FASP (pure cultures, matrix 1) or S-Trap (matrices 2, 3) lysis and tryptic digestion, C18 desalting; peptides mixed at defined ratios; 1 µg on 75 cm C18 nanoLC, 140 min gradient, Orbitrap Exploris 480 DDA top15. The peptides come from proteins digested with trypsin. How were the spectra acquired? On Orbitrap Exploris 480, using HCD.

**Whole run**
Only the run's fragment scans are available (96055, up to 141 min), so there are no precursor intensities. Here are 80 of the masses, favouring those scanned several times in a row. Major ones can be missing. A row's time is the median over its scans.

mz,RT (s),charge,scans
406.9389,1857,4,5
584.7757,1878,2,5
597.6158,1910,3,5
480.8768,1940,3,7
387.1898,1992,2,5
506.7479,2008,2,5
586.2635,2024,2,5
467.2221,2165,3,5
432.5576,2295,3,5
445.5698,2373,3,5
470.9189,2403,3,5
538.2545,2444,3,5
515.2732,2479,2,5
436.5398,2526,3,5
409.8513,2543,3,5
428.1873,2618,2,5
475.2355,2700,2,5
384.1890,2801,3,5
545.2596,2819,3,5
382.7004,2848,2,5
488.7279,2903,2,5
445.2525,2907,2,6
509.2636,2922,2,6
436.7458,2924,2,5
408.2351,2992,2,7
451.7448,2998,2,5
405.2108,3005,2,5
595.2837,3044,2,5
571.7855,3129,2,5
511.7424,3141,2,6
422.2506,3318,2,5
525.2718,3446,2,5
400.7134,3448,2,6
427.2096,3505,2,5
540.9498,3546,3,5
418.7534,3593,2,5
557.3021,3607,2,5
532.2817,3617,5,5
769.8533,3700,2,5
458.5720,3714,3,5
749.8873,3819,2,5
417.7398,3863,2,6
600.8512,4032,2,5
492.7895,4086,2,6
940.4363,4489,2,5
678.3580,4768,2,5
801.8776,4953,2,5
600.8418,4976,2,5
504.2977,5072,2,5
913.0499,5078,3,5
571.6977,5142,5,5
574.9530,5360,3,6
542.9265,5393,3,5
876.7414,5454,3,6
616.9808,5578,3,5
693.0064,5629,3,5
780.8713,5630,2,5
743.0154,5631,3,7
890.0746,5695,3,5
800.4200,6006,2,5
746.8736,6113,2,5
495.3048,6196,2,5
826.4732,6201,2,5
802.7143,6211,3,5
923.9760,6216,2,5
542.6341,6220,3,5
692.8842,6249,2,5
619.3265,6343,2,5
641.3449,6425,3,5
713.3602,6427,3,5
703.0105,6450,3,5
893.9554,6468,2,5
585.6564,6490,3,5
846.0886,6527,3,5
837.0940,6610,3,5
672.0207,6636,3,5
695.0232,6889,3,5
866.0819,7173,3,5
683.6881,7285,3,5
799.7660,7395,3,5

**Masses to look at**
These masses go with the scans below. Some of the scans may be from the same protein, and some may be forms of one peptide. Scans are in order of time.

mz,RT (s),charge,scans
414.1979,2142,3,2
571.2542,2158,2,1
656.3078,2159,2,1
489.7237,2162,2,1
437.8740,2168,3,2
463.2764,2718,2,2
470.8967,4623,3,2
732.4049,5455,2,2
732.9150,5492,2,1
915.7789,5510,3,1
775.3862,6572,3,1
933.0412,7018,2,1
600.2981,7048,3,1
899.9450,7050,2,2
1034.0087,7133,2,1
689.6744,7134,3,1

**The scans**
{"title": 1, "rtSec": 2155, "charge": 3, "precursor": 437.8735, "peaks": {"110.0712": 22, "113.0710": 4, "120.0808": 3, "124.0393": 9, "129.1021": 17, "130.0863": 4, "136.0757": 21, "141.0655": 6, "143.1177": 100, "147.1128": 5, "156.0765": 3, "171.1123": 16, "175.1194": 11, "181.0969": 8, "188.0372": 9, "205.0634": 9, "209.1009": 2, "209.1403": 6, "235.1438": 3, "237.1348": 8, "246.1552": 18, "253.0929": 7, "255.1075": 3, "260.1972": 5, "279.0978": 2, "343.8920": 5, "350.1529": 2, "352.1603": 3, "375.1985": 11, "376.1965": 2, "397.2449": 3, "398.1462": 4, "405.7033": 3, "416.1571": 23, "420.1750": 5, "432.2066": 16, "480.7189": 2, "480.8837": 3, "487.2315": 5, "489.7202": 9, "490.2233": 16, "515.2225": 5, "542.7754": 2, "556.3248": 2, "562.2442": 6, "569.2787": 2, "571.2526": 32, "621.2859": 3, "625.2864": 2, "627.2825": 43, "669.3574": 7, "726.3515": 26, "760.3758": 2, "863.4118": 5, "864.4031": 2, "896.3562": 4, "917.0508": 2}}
Assignment: AVYDHVHDEAR
Estimated probability: 0.99
From: Dihydrodipicolinate synthase (pRL90100, Q1M8Q7, Rhizobium johnstonii)
Peak annotations: [(143.1177, "a2"), (627.2825, "y5"), (571.2526, "y9++"), (726.3515, "y6"), (416.1571, "int(YDH)"), (110.0712, "immonium H"), (136.0757, "immonium Y"), (246.1552, "y2"), (171.1123, "b2"), (432.2066, "y7++"), (490.2233, "y4"), (375.1985, "y3"), (175.1194, "y1"), (489.7202, "y8++"), (237.1348, "int(HV)"), (253.0929, "int(DH)"), (209.1403, "int(HV-CO)"), (562.2442, "y9-H2O++"), (515.2225, "int(VYDH)"), (863.4118, "y7"), (352.1603, "int(DHV)"), (480.7189, "y8-H2O++"), (279.0978, "int(YD)")]

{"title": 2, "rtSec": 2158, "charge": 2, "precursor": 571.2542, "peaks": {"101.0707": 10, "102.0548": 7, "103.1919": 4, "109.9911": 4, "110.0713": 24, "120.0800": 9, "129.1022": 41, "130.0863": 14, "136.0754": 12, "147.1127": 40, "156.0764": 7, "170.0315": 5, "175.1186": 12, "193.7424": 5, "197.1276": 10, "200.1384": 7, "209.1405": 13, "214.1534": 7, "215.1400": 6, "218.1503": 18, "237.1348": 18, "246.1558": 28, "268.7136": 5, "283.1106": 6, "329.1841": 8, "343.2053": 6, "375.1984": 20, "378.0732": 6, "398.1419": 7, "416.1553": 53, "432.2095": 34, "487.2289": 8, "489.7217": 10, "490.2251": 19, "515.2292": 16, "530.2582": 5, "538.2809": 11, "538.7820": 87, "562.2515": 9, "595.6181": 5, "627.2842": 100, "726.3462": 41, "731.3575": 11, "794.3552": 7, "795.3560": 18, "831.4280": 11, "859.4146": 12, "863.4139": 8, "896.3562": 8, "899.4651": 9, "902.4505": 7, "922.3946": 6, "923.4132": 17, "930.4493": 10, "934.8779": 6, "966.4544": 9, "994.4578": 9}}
Against scan 1, this peptide measures about 170.10 Da lighter. The peaks in common include that scan's y2, y3, y4, y5, y6, y7, y7++ and y8++.
Assignment: YDHVHDEAR
Estimated probability: 0.99
From: Dihydrodipicolinate synthase (pRL90100, Q1M8Q7, Rhizobium johnstonii)
Peak annotations: [(627.2842, "y5"), (416.1553, "b3"), (726.3462, "y6"), (432.2095, "y7++"), (246.1558, "y2"), (110.0713, "immonium H"), (375.1984, "y3"), (490.2251, "y4"), (237.1348, "int(HV)"), (515.2292, "b4"), (209.1405, "int(HV-CO)"), (175.1186, "y1"), (136.0754, "immonium Y"), (489.7217, "y8++"), (562.2515, "precursor-H2O++"), (896.3562, "b7"), (487.2289, "a4"), (863.4139, "y7"), (102.0548, "immonium E"), (398.1419, "b3-H2O")]

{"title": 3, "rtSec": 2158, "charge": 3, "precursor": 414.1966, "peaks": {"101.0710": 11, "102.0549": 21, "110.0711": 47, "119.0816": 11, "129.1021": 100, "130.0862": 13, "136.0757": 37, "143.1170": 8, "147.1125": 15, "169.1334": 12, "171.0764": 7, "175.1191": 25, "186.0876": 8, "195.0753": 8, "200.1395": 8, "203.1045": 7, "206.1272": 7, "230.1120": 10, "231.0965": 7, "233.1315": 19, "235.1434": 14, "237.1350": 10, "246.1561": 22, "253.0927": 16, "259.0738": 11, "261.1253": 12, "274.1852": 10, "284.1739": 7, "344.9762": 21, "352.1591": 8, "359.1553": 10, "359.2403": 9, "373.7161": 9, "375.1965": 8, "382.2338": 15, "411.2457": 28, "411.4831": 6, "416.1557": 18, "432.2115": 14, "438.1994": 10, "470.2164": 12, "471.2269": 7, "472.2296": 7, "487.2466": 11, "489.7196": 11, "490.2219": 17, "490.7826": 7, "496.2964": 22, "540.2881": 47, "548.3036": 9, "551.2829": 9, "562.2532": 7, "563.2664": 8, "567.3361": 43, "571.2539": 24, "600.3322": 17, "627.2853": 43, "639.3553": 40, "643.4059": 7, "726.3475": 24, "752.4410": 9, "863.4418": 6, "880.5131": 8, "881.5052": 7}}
Compared with scan 1, this peptide measures about 71.03 Da lighter. Shared peaks include scan 1's y2, y3, y4, y5, y6, y7++, y8++ and y9++.
Assignment: VYDHVHDEAR
Estimated probability: 0.99
From: Dihydrodipicolinate synthase (pRL90100, Q1M8Q7, Rhizobium johnstonii)
Peak annotations: [(110.0711, "immonium H"), (627.2853, "y5"), (136.0757, "immonium Y"), (175.1191, "y1"), (726.3475, "y6"), (571.2539, "y9++"), (246.1561, "y2"), (102.0549, "immonium E"), (416.1557, "int(YDH)"), (490.2219, "y4"), (235.1434, "a2"), (432.2115, "y7++"), (489.7196, "y8++"), (375.1965, "y3"), (352.1591, "int(DHV)"), (562.2532, "y9-H2O++")]

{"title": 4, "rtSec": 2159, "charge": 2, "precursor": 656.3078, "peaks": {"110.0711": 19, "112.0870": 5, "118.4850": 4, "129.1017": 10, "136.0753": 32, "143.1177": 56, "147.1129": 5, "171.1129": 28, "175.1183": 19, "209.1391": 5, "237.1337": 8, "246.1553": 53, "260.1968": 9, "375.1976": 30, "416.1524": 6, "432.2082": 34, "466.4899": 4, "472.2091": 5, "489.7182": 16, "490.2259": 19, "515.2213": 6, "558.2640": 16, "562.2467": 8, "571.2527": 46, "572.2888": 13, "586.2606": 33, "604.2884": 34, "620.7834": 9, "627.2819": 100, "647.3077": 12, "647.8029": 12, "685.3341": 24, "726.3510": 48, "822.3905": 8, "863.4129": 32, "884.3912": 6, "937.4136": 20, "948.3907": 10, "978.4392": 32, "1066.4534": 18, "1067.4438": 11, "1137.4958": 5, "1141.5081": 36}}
Same neutral mass as scan 1, in a different charge state and at about the same time. Shared peaks include scan 1's y3, y4, y5, y6, y7, y7++, y8++ and y9++.
Assignment: AVYDHVHDEAR
Estimated probability: 0.99
From: Dihydrodipicolinate synthase (pRL90100, Q1M8Q7, Rhizobium johnstonii)
Peak annotations: [(627.2819, "y5"), (143.1177, "a2"), (246.1553, "y2"), (726.3510, "y6"), (571.2527, "y9++"), (1141.5081, "y9"), (432.2082, "y7++"), (586.2606, "b5"), (863.4129, "y7"), (136.0753, "immonium Y"), (978.4392, "y8"), (375.1976, "y3"), (171.1129, "b2"), (685.3341, "b6"), (937.4136, "b8"), (175.1183, "y1"), (110.0711, "immonium H"), (490.2259, "y4"), (1066.4534, "b9"), (558.2640, "a5"), (489.7182, "y8++"), (647.8029, "precursor-NH3++"), (647.3077, "precursor-H2O++"), (620.7834, "y10++"), (822.3905, "b7"), (237.1337, "int(HV)"), (562.2467, "y9-H2O++"), (416.1524, "int(YDH)"), (515.2213, "int(VYDH)"), (1137.4958, "b10"), (112.0870, "immonium R-NH3"), (472.2091, "y4-H2O"), (209.1391, "int(HV-CO)")]

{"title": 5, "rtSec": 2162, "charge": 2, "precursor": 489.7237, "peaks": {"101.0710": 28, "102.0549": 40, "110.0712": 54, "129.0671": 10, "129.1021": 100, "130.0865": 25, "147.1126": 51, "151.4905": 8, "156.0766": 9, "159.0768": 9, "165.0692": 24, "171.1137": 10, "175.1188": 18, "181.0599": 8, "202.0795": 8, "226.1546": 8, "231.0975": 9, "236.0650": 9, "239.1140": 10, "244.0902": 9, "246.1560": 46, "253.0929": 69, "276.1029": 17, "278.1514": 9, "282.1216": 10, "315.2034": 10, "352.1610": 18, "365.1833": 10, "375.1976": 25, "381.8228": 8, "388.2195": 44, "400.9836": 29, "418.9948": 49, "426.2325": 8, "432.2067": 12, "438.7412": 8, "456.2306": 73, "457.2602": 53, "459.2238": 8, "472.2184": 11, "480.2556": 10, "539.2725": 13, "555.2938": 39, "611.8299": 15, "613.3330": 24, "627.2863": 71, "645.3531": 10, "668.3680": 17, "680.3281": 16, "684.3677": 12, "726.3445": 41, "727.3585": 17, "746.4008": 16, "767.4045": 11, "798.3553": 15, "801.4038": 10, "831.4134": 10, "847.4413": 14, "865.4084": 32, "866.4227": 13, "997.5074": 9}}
Against scan 2, this peptide measures about 163.06 Da lighter. The peaks in common include that scan's y1, y2, y3, y5 and y7++. Moved by the same mass: that scan's b3 to 253.0929 (b2 here), b4 to 352.1610 (b3 here).
Assignment: DHVHDEAR
Estimated probability: 0.99
From: Dihydrodipicolinate synthase (pRL90100, Q1M8Q7, Rhizobium johnstonii)
Peak annotations: [(627.2863, "y5"), (253.0929, "b2"), (110.0712, "immonium H"), (246.1560, "y2"), (102.0549, "immonium E"), (375.1976, "y3"), (175.1188, "y1"), (352.1610, "b3"), (432.2067, "y7++"), (472.2184, "y4-H2O")]

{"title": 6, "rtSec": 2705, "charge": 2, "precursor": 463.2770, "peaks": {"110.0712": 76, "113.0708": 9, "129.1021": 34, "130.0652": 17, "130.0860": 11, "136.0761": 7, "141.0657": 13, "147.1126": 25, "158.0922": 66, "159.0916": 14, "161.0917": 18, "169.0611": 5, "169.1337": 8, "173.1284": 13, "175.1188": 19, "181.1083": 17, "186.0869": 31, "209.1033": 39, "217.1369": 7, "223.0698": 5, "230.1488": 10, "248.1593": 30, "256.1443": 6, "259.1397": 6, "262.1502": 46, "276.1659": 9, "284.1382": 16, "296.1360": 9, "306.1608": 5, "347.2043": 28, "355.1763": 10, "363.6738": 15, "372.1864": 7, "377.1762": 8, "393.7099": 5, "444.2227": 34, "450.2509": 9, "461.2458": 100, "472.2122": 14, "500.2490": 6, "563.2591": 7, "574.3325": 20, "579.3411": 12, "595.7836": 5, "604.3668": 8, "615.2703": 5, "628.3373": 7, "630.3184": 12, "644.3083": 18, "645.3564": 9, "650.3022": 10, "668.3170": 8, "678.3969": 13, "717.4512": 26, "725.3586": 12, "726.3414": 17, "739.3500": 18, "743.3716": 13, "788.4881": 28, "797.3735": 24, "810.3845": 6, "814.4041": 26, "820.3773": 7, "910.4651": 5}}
Assignment: HALSLGVTK
Estimated probability: 0.99
From: Dihydrodipicolinate synthase (pRL90100, Q1M8Q7, Rhizobium johnstonii)
Peak annotations: [(110.0712, "immonium H"), (209.1033, "b2"), (129.1021, "y1-H2O"), (248.1593, "y2"), (788.4881, "y8"), (717.4512, "y7"), (147.1126, "y1"), (181.1083, "a2"), (678.3969, "b7"), (130.0860, "y1-NH3"), (230.1488, "y2-H2O"), (604.3668, "y6")]
Likely interfering peptide: KDRIDDALNATR (3+), giving y1 175.1188, y2 276.1659, y3 347.2043, y4 461.2458, y5 574.3325, b5 628.3373, b6 743.3716, b7 814.4041

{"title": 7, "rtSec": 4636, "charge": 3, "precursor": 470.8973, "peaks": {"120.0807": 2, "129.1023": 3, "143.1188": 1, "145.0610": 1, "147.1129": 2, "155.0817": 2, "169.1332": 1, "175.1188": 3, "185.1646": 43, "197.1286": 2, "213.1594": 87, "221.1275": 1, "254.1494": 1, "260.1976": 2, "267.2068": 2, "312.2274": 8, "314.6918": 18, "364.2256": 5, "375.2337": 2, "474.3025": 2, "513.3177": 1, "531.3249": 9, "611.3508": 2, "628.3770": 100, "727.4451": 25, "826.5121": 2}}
Assignment: not identified
A peptide near this m/z would explain some peaks: LVVPGVTVR (2+), giving y1 175.1188, b2 213.1594, b3 312.2274, y3 375.2337, y4 474.3025, y5 531.3249, y6 628.3770, y7 727.4451, y8 826.5121

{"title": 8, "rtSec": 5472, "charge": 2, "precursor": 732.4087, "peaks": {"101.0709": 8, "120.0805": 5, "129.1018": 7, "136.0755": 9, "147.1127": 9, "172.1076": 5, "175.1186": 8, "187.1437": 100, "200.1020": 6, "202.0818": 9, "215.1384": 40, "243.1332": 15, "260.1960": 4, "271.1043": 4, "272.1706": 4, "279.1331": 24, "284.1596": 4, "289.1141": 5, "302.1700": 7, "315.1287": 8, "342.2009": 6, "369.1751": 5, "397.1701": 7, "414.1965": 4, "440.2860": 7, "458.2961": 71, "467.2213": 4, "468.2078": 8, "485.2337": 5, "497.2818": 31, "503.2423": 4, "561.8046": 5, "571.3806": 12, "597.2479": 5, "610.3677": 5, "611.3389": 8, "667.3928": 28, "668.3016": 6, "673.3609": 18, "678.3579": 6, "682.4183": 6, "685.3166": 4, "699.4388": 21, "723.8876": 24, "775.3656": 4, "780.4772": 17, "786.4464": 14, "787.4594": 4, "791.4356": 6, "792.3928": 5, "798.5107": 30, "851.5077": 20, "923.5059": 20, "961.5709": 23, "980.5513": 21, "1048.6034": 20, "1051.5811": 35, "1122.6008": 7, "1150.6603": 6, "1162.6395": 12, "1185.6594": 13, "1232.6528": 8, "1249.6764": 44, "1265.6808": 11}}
Assignment: TLSNSYVQIPTIK
Estimated probability: 0.99
From: Dihydrodipicolinate synthase (pRL90100, Q1M8Q7, Rhizobium johnstonii)
Peak annotations: [(187.1437, "a2"), (458.2961, "y4"), (1249.6764, "y11"), (215.1384, "b2"), (798.5107, "y7"), (723.8876, "precursor-NH3++"), (961.5709, "y8"), (699.4388, "y6"), (1048.6034, "y9"), (1162.6395, "y10"), (571.3806, "y5"), (202.0818, "int(SN)"), (147.1127, "y1"), (136.0755, "immonium Y"), (101.0709, "immonium Q"), (1232.6528, "y11-NH3"), (129.1018, "y1-H2O"), (302.1700, "b3"), (440.2860, "y4-H2O"), (682.4183, "y6-NH3"), (289.1141, "int(SNS)"), (485.2337, "b5-H2O"), (503.2423, "b5"), (260.1960, "y2"), (284.1596, "b3-H2O"), (271.1043, "int(SNS-H2O)")]
Likely interfering peptide: QADVAEALGIPQPR (2+), giving y1 175.1186, b2 200.1020, y2 272.1706, b3 315.1287, b4 414.1965, y4 497.2818, y5 610.3677, b7 685.3166, y8 851.5077, y9 980.5513, y10 1051.5811, y11 1150.6603, y12 1265.6808

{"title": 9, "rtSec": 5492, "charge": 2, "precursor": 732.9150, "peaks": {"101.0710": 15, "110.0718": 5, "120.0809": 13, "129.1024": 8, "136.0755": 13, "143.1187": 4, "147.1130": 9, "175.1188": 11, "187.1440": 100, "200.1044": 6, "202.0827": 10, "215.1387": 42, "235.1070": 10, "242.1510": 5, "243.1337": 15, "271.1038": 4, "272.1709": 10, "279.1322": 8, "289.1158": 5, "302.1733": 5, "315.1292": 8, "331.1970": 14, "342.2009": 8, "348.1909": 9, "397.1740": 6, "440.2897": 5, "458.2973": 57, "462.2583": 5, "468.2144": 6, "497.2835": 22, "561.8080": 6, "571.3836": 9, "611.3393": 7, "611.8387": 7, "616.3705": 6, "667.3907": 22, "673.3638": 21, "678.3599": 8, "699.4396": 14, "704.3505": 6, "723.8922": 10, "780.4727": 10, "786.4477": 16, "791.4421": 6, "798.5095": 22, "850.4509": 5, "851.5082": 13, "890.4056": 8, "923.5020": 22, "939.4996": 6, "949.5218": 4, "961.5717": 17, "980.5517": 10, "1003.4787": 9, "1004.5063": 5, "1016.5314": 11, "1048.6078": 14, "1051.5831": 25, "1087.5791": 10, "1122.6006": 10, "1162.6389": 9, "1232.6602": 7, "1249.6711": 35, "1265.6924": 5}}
Assignment: TLSNSYVQIPTIK via the M+1 peak
Estimated probability: 0.99
From: Dihydrodipicolinate synthase (pRL90100, Q1M8Q7, Rhizobium johnstonii)
Peak annotations: [(187.1440, "a2"), (458.2973, "y4"), (215.1387, "b2"), (1249.6711, "y11"), (798.5095, "y7"), (961.5717, "y8"), (101.0710, "immonium Q"), (1048.6078, "y9"), (699.4396, "y6"), (136.0755, "immonium Y"), (202.0827, "int(SN)"), (723.8922, "precursor-NH3++"), (147.1130, "y1"), (571.3836, "y5"), (1162.6389, "y10"), (129.1024, "y1-H2O"), (1232.6602, "y11-NH3"), (302.1733, "b3"), (242.1510, "int(QI)"), (289.1158, "int(SNS)"), (440.2897, "y4-H2O"), (271.1038, "int(SNS-H2O)")]

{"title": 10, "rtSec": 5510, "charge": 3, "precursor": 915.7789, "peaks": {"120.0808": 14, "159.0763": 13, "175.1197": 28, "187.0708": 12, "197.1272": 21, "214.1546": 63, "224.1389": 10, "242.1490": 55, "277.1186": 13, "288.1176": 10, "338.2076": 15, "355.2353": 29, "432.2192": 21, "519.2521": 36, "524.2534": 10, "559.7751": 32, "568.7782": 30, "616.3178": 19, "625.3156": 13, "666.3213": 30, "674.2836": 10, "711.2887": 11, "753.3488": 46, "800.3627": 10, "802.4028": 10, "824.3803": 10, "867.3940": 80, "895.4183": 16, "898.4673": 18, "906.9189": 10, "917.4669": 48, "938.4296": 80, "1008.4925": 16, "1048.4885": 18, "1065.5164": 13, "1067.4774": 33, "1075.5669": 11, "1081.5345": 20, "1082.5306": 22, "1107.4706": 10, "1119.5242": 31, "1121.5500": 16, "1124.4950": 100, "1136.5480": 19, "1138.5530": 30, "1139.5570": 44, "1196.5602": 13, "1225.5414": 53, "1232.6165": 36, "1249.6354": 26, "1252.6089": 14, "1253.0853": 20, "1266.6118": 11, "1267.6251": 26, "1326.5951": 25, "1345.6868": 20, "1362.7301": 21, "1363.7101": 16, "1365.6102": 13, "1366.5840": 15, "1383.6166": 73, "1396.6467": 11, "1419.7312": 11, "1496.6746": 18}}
Assignment: QLLAEGC(cam)HGVALLGTTGEANSFSGAER
Estimated probability: 0.99
From: Dihydrodipicolinate synthase (pRL90100, Q1M8Q7, Rhizobium johnstonii)
Peak annotations: [(1124.4950, "y11"), (867.3940, "y8"), (938.4296, "y9"), (1383.6166, "y14"), (214.1546, "a2"), (242.1490, "b2"), (1225.5414, "y12"), (753.3488, "y7"), (519.2521, "y5"), (1232.6165, "b12-NH3"), (1067.4774, "y10"), (559.7751, "b11-H2O++"), (1119.5242, "b11-NH3"), (568.7782, "b11++"), (666.3213, "y6"), (355.2353, "b3"), (175.1197, "y1"), (1249.6354, "b12"), (1326.5951, "y13"), (1362.7301, "b13"), (432.2192, "y4"), (1345.6868, "b13-NH3"), (616.3178, "b12-H2O++"), (1136.5480, "b11"), (1048.4885, "b10-NH3"), (1496.6746, "y15"), (1366.5840, "y14-NH3"), (338.2076, "b3-NH3"), (120.0808, "immonium F"), (1252.6089, "y25++"), (159.0763, "int(GT)"), (1065.5164, "b10"), (1365.6102, "y14-H2O"), (625.3156, "b12++"), (1419.7312, "b14"), (524.2534, "b10-H2O++"), (802.4028, "b16-H2O++"), (224.1389, "b2-H2O"), (288.1176, "int(TGE)"), (1107.4706, "y11-NH3")]
Likely interfering peptide: GEFTEGAGPAIDM(ox)YSIR (2+), giving b2 187.0708, y6 800.3627, y9 1081.5345, y10 1138.5530, y12 1266.6118

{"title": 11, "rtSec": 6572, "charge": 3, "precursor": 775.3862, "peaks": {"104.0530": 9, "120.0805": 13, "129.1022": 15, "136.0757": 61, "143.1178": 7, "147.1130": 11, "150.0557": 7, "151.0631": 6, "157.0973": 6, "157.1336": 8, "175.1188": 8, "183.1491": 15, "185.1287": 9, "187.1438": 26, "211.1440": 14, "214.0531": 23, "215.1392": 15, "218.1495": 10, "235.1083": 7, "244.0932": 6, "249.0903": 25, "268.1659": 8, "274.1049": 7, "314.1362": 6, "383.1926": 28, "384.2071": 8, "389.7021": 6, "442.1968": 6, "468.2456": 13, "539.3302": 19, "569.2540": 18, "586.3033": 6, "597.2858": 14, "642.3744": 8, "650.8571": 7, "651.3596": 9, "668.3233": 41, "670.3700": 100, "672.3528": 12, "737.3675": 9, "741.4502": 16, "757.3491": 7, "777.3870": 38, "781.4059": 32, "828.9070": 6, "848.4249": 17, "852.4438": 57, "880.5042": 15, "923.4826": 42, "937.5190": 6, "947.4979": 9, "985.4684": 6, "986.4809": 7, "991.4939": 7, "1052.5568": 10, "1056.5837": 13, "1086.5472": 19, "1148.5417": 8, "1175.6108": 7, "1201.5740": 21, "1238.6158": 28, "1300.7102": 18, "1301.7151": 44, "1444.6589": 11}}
Assignment: TRAPLMPLGDADYAALAESYAK
Estimated probability: 0.90
From: Dihydrodipicolinate synthase (pRL90100, Q1M8Q7, Rhizobium johnstonii)
Peak annotations: [(670.3700, "b6"), (136.0757, "immonium Y"), (852.4438, "y8"), (923.4826, "y9"), (668.3233, "y6"), (781.4059, "y7"), (383.1926, "int(PLGD)"), (1238.6158, "b12"), (1201.5740, "y11"), (1086.5472, "y10"), (539.3302, "b5"), (569.2540, "int(PLGDAD)"), (880.5042, "b8"), (129.1022, "y1-H2O"), (183.1491, "int(PL-CO)"), (597.2858, "y5"), (211.1440, "int(PL)"), (468.2456, "y4"), (147.1130, "y1"), (1444.6589, "y14"), (1052.5568, "b10"), (218.1495, "y2"), (185.1287, "int(AL)"), (104.0530, "immonium M"), (642.3744, "a6"), (157.1336, "int(AL-CO)"), (268.1659, "int(PLG)"), (235.1083, "int(YA)"), (937.5190, "b9"), (244.0932, "int(GDA)")]
Likely interfering peptide: EKWDLPTDYPMVAPAYAEAR (3+), giving y1 175.1188, y7 777.3870, y8 848.4249, y9 947.4979, b8 985.4684

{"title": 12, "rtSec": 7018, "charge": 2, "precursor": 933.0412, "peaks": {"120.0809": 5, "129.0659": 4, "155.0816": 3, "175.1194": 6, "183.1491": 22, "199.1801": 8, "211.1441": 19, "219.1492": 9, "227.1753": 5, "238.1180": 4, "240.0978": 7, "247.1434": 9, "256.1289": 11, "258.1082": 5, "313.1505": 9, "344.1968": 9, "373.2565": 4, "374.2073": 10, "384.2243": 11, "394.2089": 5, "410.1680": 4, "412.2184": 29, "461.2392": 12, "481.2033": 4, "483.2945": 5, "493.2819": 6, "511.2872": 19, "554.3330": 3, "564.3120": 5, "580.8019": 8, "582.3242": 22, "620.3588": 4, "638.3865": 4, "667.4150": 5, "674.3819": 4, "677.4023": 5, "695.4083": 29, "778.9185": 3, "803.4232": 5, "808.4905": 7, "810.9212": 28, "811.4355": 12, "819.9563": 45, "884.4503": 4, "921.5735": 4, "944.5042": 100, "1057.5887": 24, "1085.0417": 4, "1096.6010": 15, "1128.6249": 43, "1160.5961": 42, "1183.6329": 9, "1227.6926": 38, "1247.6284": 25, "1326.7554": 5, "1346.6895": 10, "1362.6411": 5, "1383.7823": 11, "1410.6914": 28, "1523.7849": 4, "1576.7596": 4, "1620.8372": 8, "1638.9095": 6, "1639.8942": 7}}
Assignment: LLPGTGVVAIPETVELTR
Estimated probability: 0.90
From: Dihydrodipicolinate synthase (pRL90100, Q1M8Q7, Rhizobium johnstonii)
Peak annotations: [(944.5042, "y8"), (819.9563, "y16++"), (1128.6249, "y10"), (1227.6926, "y11"), (412.2184, "int(PGTGV)"), (1057.5887, "y9"), (511.2872, "int(PGTGVV)"), (811.4355, "y16-NH3++"), (256.1289, "int(PGT)"), (1383.7823, "y13"), (313.1505, "int(PGTG)"), (199.1801, "a2"), (808.4905, "b9"), (175.1194, "y1"), (1638.9095, "y16"), (227.1753, "b2"), (1326.7554, "y12"), (638.3865, "b7"), (238.1180, "int(PGT-H2O)"), (921.5735, "b10")]
Likely interfering peptide: VFPIYSPM(ox)IESVDVVR (2+), giving b2 247.1434, b3 344.1968, y3 373.2565, y6 674.3819, y7 803.4232, y10 1160.5961, y11 1247.6284, y12 1410.6914, y13 1523.7849, y14 1620.8372

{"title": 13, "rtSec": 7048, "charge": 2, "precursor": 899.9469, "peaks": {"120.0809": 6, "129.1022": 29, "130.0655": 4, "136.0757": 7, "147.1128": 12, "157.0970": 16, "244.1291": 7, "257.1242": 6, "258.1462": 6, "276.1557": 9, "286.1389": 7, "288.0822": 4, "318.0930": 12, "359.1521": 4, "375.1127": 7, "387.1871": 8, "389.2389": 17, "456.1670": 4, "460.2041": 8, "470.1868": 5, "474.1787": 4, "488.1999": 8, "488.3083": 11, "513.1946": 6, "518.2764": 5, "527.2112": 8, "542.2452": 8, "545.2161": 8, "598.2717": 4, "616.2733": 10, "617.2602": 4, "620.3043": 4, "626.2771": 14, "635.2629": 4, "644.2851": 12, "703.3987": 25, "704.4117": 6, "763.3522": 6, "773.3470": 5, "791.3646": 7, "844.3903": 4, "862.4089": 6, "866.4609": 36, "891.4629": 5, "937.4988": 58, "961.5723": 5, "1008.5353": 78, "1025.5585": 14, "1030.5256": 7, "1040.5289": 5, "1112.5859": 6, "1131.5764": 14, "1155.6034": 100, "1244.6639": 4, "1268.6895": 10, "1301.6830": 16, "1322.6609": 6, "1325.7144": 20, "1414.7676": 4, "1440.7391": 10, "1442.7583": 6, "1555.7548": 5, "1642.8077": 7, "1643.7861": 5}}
Assignment: GVSDDGLFAAYSQVLEK
Estimated probability: 0.99
From: Dihydrodipicolinate synthase (pRL90100, Q1M8Q7, Rhizobium johnstonii)
Peak annotations: [(1155.6034, "y10"), (1008.5353, "y9"), (937.4988, "y8"), (866.4609, "y7"), (129.1022, "a2"), (703.3987, "y6"), (1325.7144, "y12"), (389.2389, "y3"), (157.0970, "b2"), (626.2771, "b7-H2O"), (147.1128, "y1"), (644.2851, "b7"), (318.0930, "int(SDD)"), (488.3083, "y4"), (1268.6895, "y11"), (1440.7391, "y13"), (276.1557, "y2"), (244.1291, "b3"), (375.1127, "int(SDDG)"), (286.1389, "int(DGL)"), (791.3646, "b8"), (136.0757, "immonium Y"), (1642.8077, "y15"), (258.1462, "y2-H2O"), (513.1946, "b6-H2O"), (120.0809, "immonium F"), (773.3470, "b8-H2O"), (1555.7548, "y14"), (844.3903, "b9-H2O"), (474.1787, "b5"), (288.0822, "int(DDG)"), (359.1521, "b4")]

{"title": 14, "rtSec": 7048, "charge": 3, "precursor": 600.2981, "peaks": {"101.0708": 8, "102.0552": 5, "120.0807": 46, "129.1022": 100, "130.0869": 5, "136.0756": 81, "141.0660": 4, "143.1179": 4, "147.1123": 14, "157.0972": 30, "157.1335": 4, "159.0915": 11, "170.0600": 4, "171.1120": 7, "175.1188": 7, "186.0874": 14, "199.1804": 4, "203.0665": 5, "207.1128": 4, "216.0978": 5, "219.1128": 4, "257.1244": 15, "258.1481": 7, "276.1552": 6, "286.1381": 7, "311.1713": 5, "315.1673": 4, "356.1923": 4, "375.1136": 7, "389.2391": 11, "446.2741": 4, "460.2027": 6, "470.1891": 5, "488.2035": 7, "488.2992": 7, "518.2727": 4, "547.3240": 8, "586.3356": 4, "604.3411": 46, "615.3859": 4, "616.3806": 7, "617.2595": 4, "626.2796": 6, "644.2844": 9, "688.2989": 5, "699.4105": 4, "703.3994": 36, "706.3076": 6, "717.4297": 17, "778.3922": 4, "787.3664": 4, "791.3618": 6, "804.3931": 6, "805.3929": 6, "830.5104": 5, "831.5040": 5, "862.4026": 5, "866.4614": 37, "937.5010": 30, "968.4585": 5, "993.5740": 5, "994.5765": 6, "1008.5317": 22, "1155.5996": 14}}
Same neutral mass as scan 13, at another charge and at about the same time. Recurring here: scan 13's y2, y3, y4, y6, y7, y8, y9 and y10.
Assignment: GVSDDGLFAAYSQVLEK
Estimated probability: 0.99
From: Dihydrodipicolinate synthase (pRL90100, Q1M8Q7, Rhizobium johnstonii)
Peak annotations: [(129.1022, "a2"), (136.0756, "immonium Y"), (120.0807, "immonium F"), (866.4614, "y7"), (703.3994, "y6"), (937.5010, "y8"), (157.0972, "b2"), (1008.5317, "y9"), (147.1123, "y1"), (1155.5996, "y10"), (389.2391, "y3"), (644.2844, "b7"), (101.0708, "immonium Q"), (375.1136, "int(SDDG)"), (286.1381, "int(DGL)"), (258.1481, "y2-H2O"), (488.2992, "y4"), (171.1120, "int(GL)"), (276.1552, "y2"), (791.3618, "b8"), (626.2796, "b7-H2O"), (216.0978, "int(SQ)"), (130.0869, "y1-NH3"), (102.0552, "immonium E"), (203.0665, "int(SD)"), (862.4026, "b9"), (219.1128, "int(FA)"), (143.1179, "int(GL-CO)"), (778.3922, "y14++"), (315.1673, "int(SQV)")]

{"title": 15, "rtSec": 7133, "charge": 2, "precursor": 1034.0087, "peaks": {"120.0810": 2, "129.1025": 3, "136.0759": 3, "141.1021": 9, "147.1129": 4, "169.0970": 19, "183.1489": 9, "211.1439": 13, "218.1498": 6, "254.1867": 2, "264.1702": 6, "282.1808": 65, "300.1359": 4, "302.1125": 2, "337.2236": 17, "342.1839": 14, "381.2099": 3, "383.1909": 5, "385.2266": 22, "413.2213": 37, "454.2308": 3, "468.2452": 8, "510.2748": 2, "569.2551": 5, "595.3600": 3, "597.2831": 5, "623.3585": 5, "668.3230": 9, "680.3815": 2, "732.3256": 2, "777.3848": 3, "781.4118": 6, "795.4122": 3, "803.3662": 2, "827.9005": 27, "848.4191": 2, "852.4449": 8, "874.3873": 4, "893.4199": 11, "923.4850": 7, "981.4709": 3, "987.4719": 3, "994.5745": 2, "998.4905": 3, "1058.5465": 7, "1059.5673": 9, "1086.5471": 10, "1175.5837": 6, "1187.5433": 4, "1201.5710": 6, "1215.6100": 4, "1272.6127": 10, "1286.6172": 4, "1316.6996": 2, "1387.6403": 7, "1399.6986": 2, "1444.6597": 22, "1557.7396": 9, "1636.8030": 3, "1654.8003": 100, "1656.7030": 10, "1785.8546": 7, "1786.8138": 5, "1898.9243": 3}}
Compared with scan 11, the neutral mass is about 257.13 Da lighter. The peaks in common include that scan's y5, y6, y7, y8, y9, y10, y11 and y14. Moved by the same mass: scan 11's b8 to 623.3585 (b6 here), b9 to 680.3815 (b7 here), b10 to 795.4122 (b8 here), b12 to 981.4709 (b10 here).
Assignment: APLMPLGDADYAALAESYAK
Estimated probability: 0.99
From: Dihydrodipicolinate synthase (pRL90100, Q1M8Q7, Rhizobium johnstonii)
Peak annotations: [(1654.8003, "y16"), (282.1808, "b3"), (413.2213, "b4"), (827.9005, "y16++"), (1444.6597, "y14"), (385.2266, "a4"), (169.0970, "b2"), (342.1839, "int(PLM)"), (211.1439, "int(PL)"), (893.4199, "y17++"), (1086.5471, "y10"), (1272.6127, "y12"), (183.1489, "int(PL-CO)"), (1557.7396, "y15"), (141.1021, "a2"), (668.3230, "y6"), (852.4449, "y8"), (468.2452, "y4"), (1785.8546, "y17"), (1387.6403, "y13"), (923.4850, "y9"), (264.1702, "b3-H2O"), (1201.5710, "y11"), (781.4118, "y7"), (218.1498, "y2"), (623.3585, "b6"), (597.2831, "y5"), (383.1909, "int(PLGD)"), (569.2551, "int(PLGDAD)"), (1286.6172, "b13"), (147.1129, "y1"), (795.4122, "b8"), (595.3600, "a6"), (1898.9243, "y18"), (998.4905, "y19++"), (1636.8030, "y16-H2O"), (381.2099, "y3"), (454.2308, "int(PLGDA)"), (129.1025, "y1-H2O"), (981.4709, "b10"), (136.0759, "immonium Y"), (510.2748, "b5"), (680.3815, "b7"), (1399.6986, "b14"), (254.1867, "a3")]

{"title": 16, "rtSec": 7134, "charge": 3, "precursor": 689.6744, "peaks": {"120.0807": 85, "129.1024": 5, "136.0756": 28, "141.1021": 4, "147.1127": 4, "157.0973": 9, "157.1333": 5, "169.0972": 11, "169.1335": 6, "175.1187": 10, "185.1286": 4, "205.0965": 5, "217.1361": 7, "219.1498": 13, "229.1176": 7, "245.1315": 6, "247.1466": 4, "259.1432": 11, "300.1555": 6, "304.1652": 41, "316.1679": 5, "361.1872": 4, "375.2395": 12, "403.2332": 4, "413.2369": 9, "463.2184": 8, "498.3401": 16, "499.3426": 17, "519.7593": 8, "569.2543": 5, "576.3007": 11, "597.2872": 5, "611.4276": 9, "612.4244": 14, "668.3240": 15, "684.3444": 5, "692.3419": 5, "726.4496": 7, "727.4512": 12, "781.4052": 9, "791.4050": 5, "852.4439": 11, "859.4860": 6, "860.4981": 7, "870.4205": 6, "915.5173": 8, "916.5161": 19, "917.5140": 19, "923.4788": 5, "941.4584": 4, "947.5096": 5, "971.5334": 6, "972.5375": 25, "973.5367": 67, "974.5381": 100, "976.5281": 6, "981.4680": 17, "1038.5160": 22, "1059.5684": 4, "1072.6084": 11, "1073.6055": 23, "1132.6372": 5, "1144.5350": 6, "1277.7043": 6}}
The same neutral mass as scan 15, in a different charge state and at about the same time. Recurring here: scan 15's b2, b10, y1, y5, y6, y7, y8 and y9.
Assignment: APLMPLGDADYAALAESYAK
Estimated probability: 0.90
From: Dihydrodipicolinate synthase (pRL90100, Q1M8Q7, Rhizobium johnstonii)
Peak annotations: [(136.0756, "immonium Y"), (981.4680, "b10"), (668.3240, "y6"), (169.0972, "b2"), (852.4439, "y8"), (781.4052, "y7"), (1144.5350, "b11"), (129.1024, "y1-H2O"), (923.4788, "y9"), (597.2872, "y5"), (141.1021, "a2"), (941.4584, "y18-NH3++"), (147.1127, "y1")]

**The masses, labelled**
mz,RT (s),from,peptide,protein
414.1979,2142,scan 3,VYDHVHDEAR,Dihydrodipicolinate synthase (Q1M8Q7)
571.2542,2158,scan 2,YDHVHDEAR,Dihydrodipicolinate synthase (Q1M8Q7)
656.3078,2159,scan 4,AVYDHVHDEAR,Dihydrodipicolinate synthase (Q1M8Q7)
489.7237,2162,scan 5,DHVHDEAR,Dihydrodipicolinate synthase (Q1M8Q7)
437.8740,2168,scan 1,AVYDHVHDEAR,Dihydrodipicolinate synthase (Q1M8Q7)
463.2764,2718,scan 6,HALSLGVTK,Dihydrodipicolinate synthase (Q1M8Q7)
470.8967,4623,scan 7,not assigned,-
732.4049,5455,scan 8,TLSNSYVQIPTIK,Dihydrodipicolinate synthase (Q1M8Q7)
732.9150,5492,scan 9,TLSNSYVQIPTIK via the M+1 peak,Dihydrodipicolinate synthase (Q1M8Q7)
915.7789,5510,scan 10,QLLAEGC(cam)HGVALLGTTGEANSFSGAER,Dihydrodipicolinate synthase (Q1M8Q7)
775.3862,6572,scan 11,TRAPLMPLGDADYAALAESYAK,Dihydrodipicolinate synthase (Q1M8Q7)
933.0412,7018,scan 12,LLPGTGVVAIPETVELTR,Dihydrodipicolinate synthase (Q1M8Q7)
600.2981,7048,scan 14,GVSDDGLFAAYSQVLEK,Dihydrodipicolinate synthase (Q1M8Q7)
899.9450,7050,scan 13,GVSDDGLFAAYSQVLEK,Dihydrodipicolinate synthase (Q1M8Q7)
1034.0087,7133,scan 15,APLMPLGDADYAALAESYAK,Dihydrodipicolinate synthase (Q1M8Q7)
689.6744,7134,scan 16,APLMPLGDADYAALAESYAK,Dihydrodipicolinate synthase (Q1M8Q7)

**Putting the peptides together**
- Scans 1, 2, 3, 4, 5, 6, 8, 9, 10, 11, 12, 13, 14, 15 and 16: 11 peptides of Dihydrodipicolinate synthase (pRL90100, Q1M8Q7, Rhizobium johnstonii). These scans cover residues 34-60, 77-103, 114-130, 225-235, 251-263 and 278-299 of its 301 residues.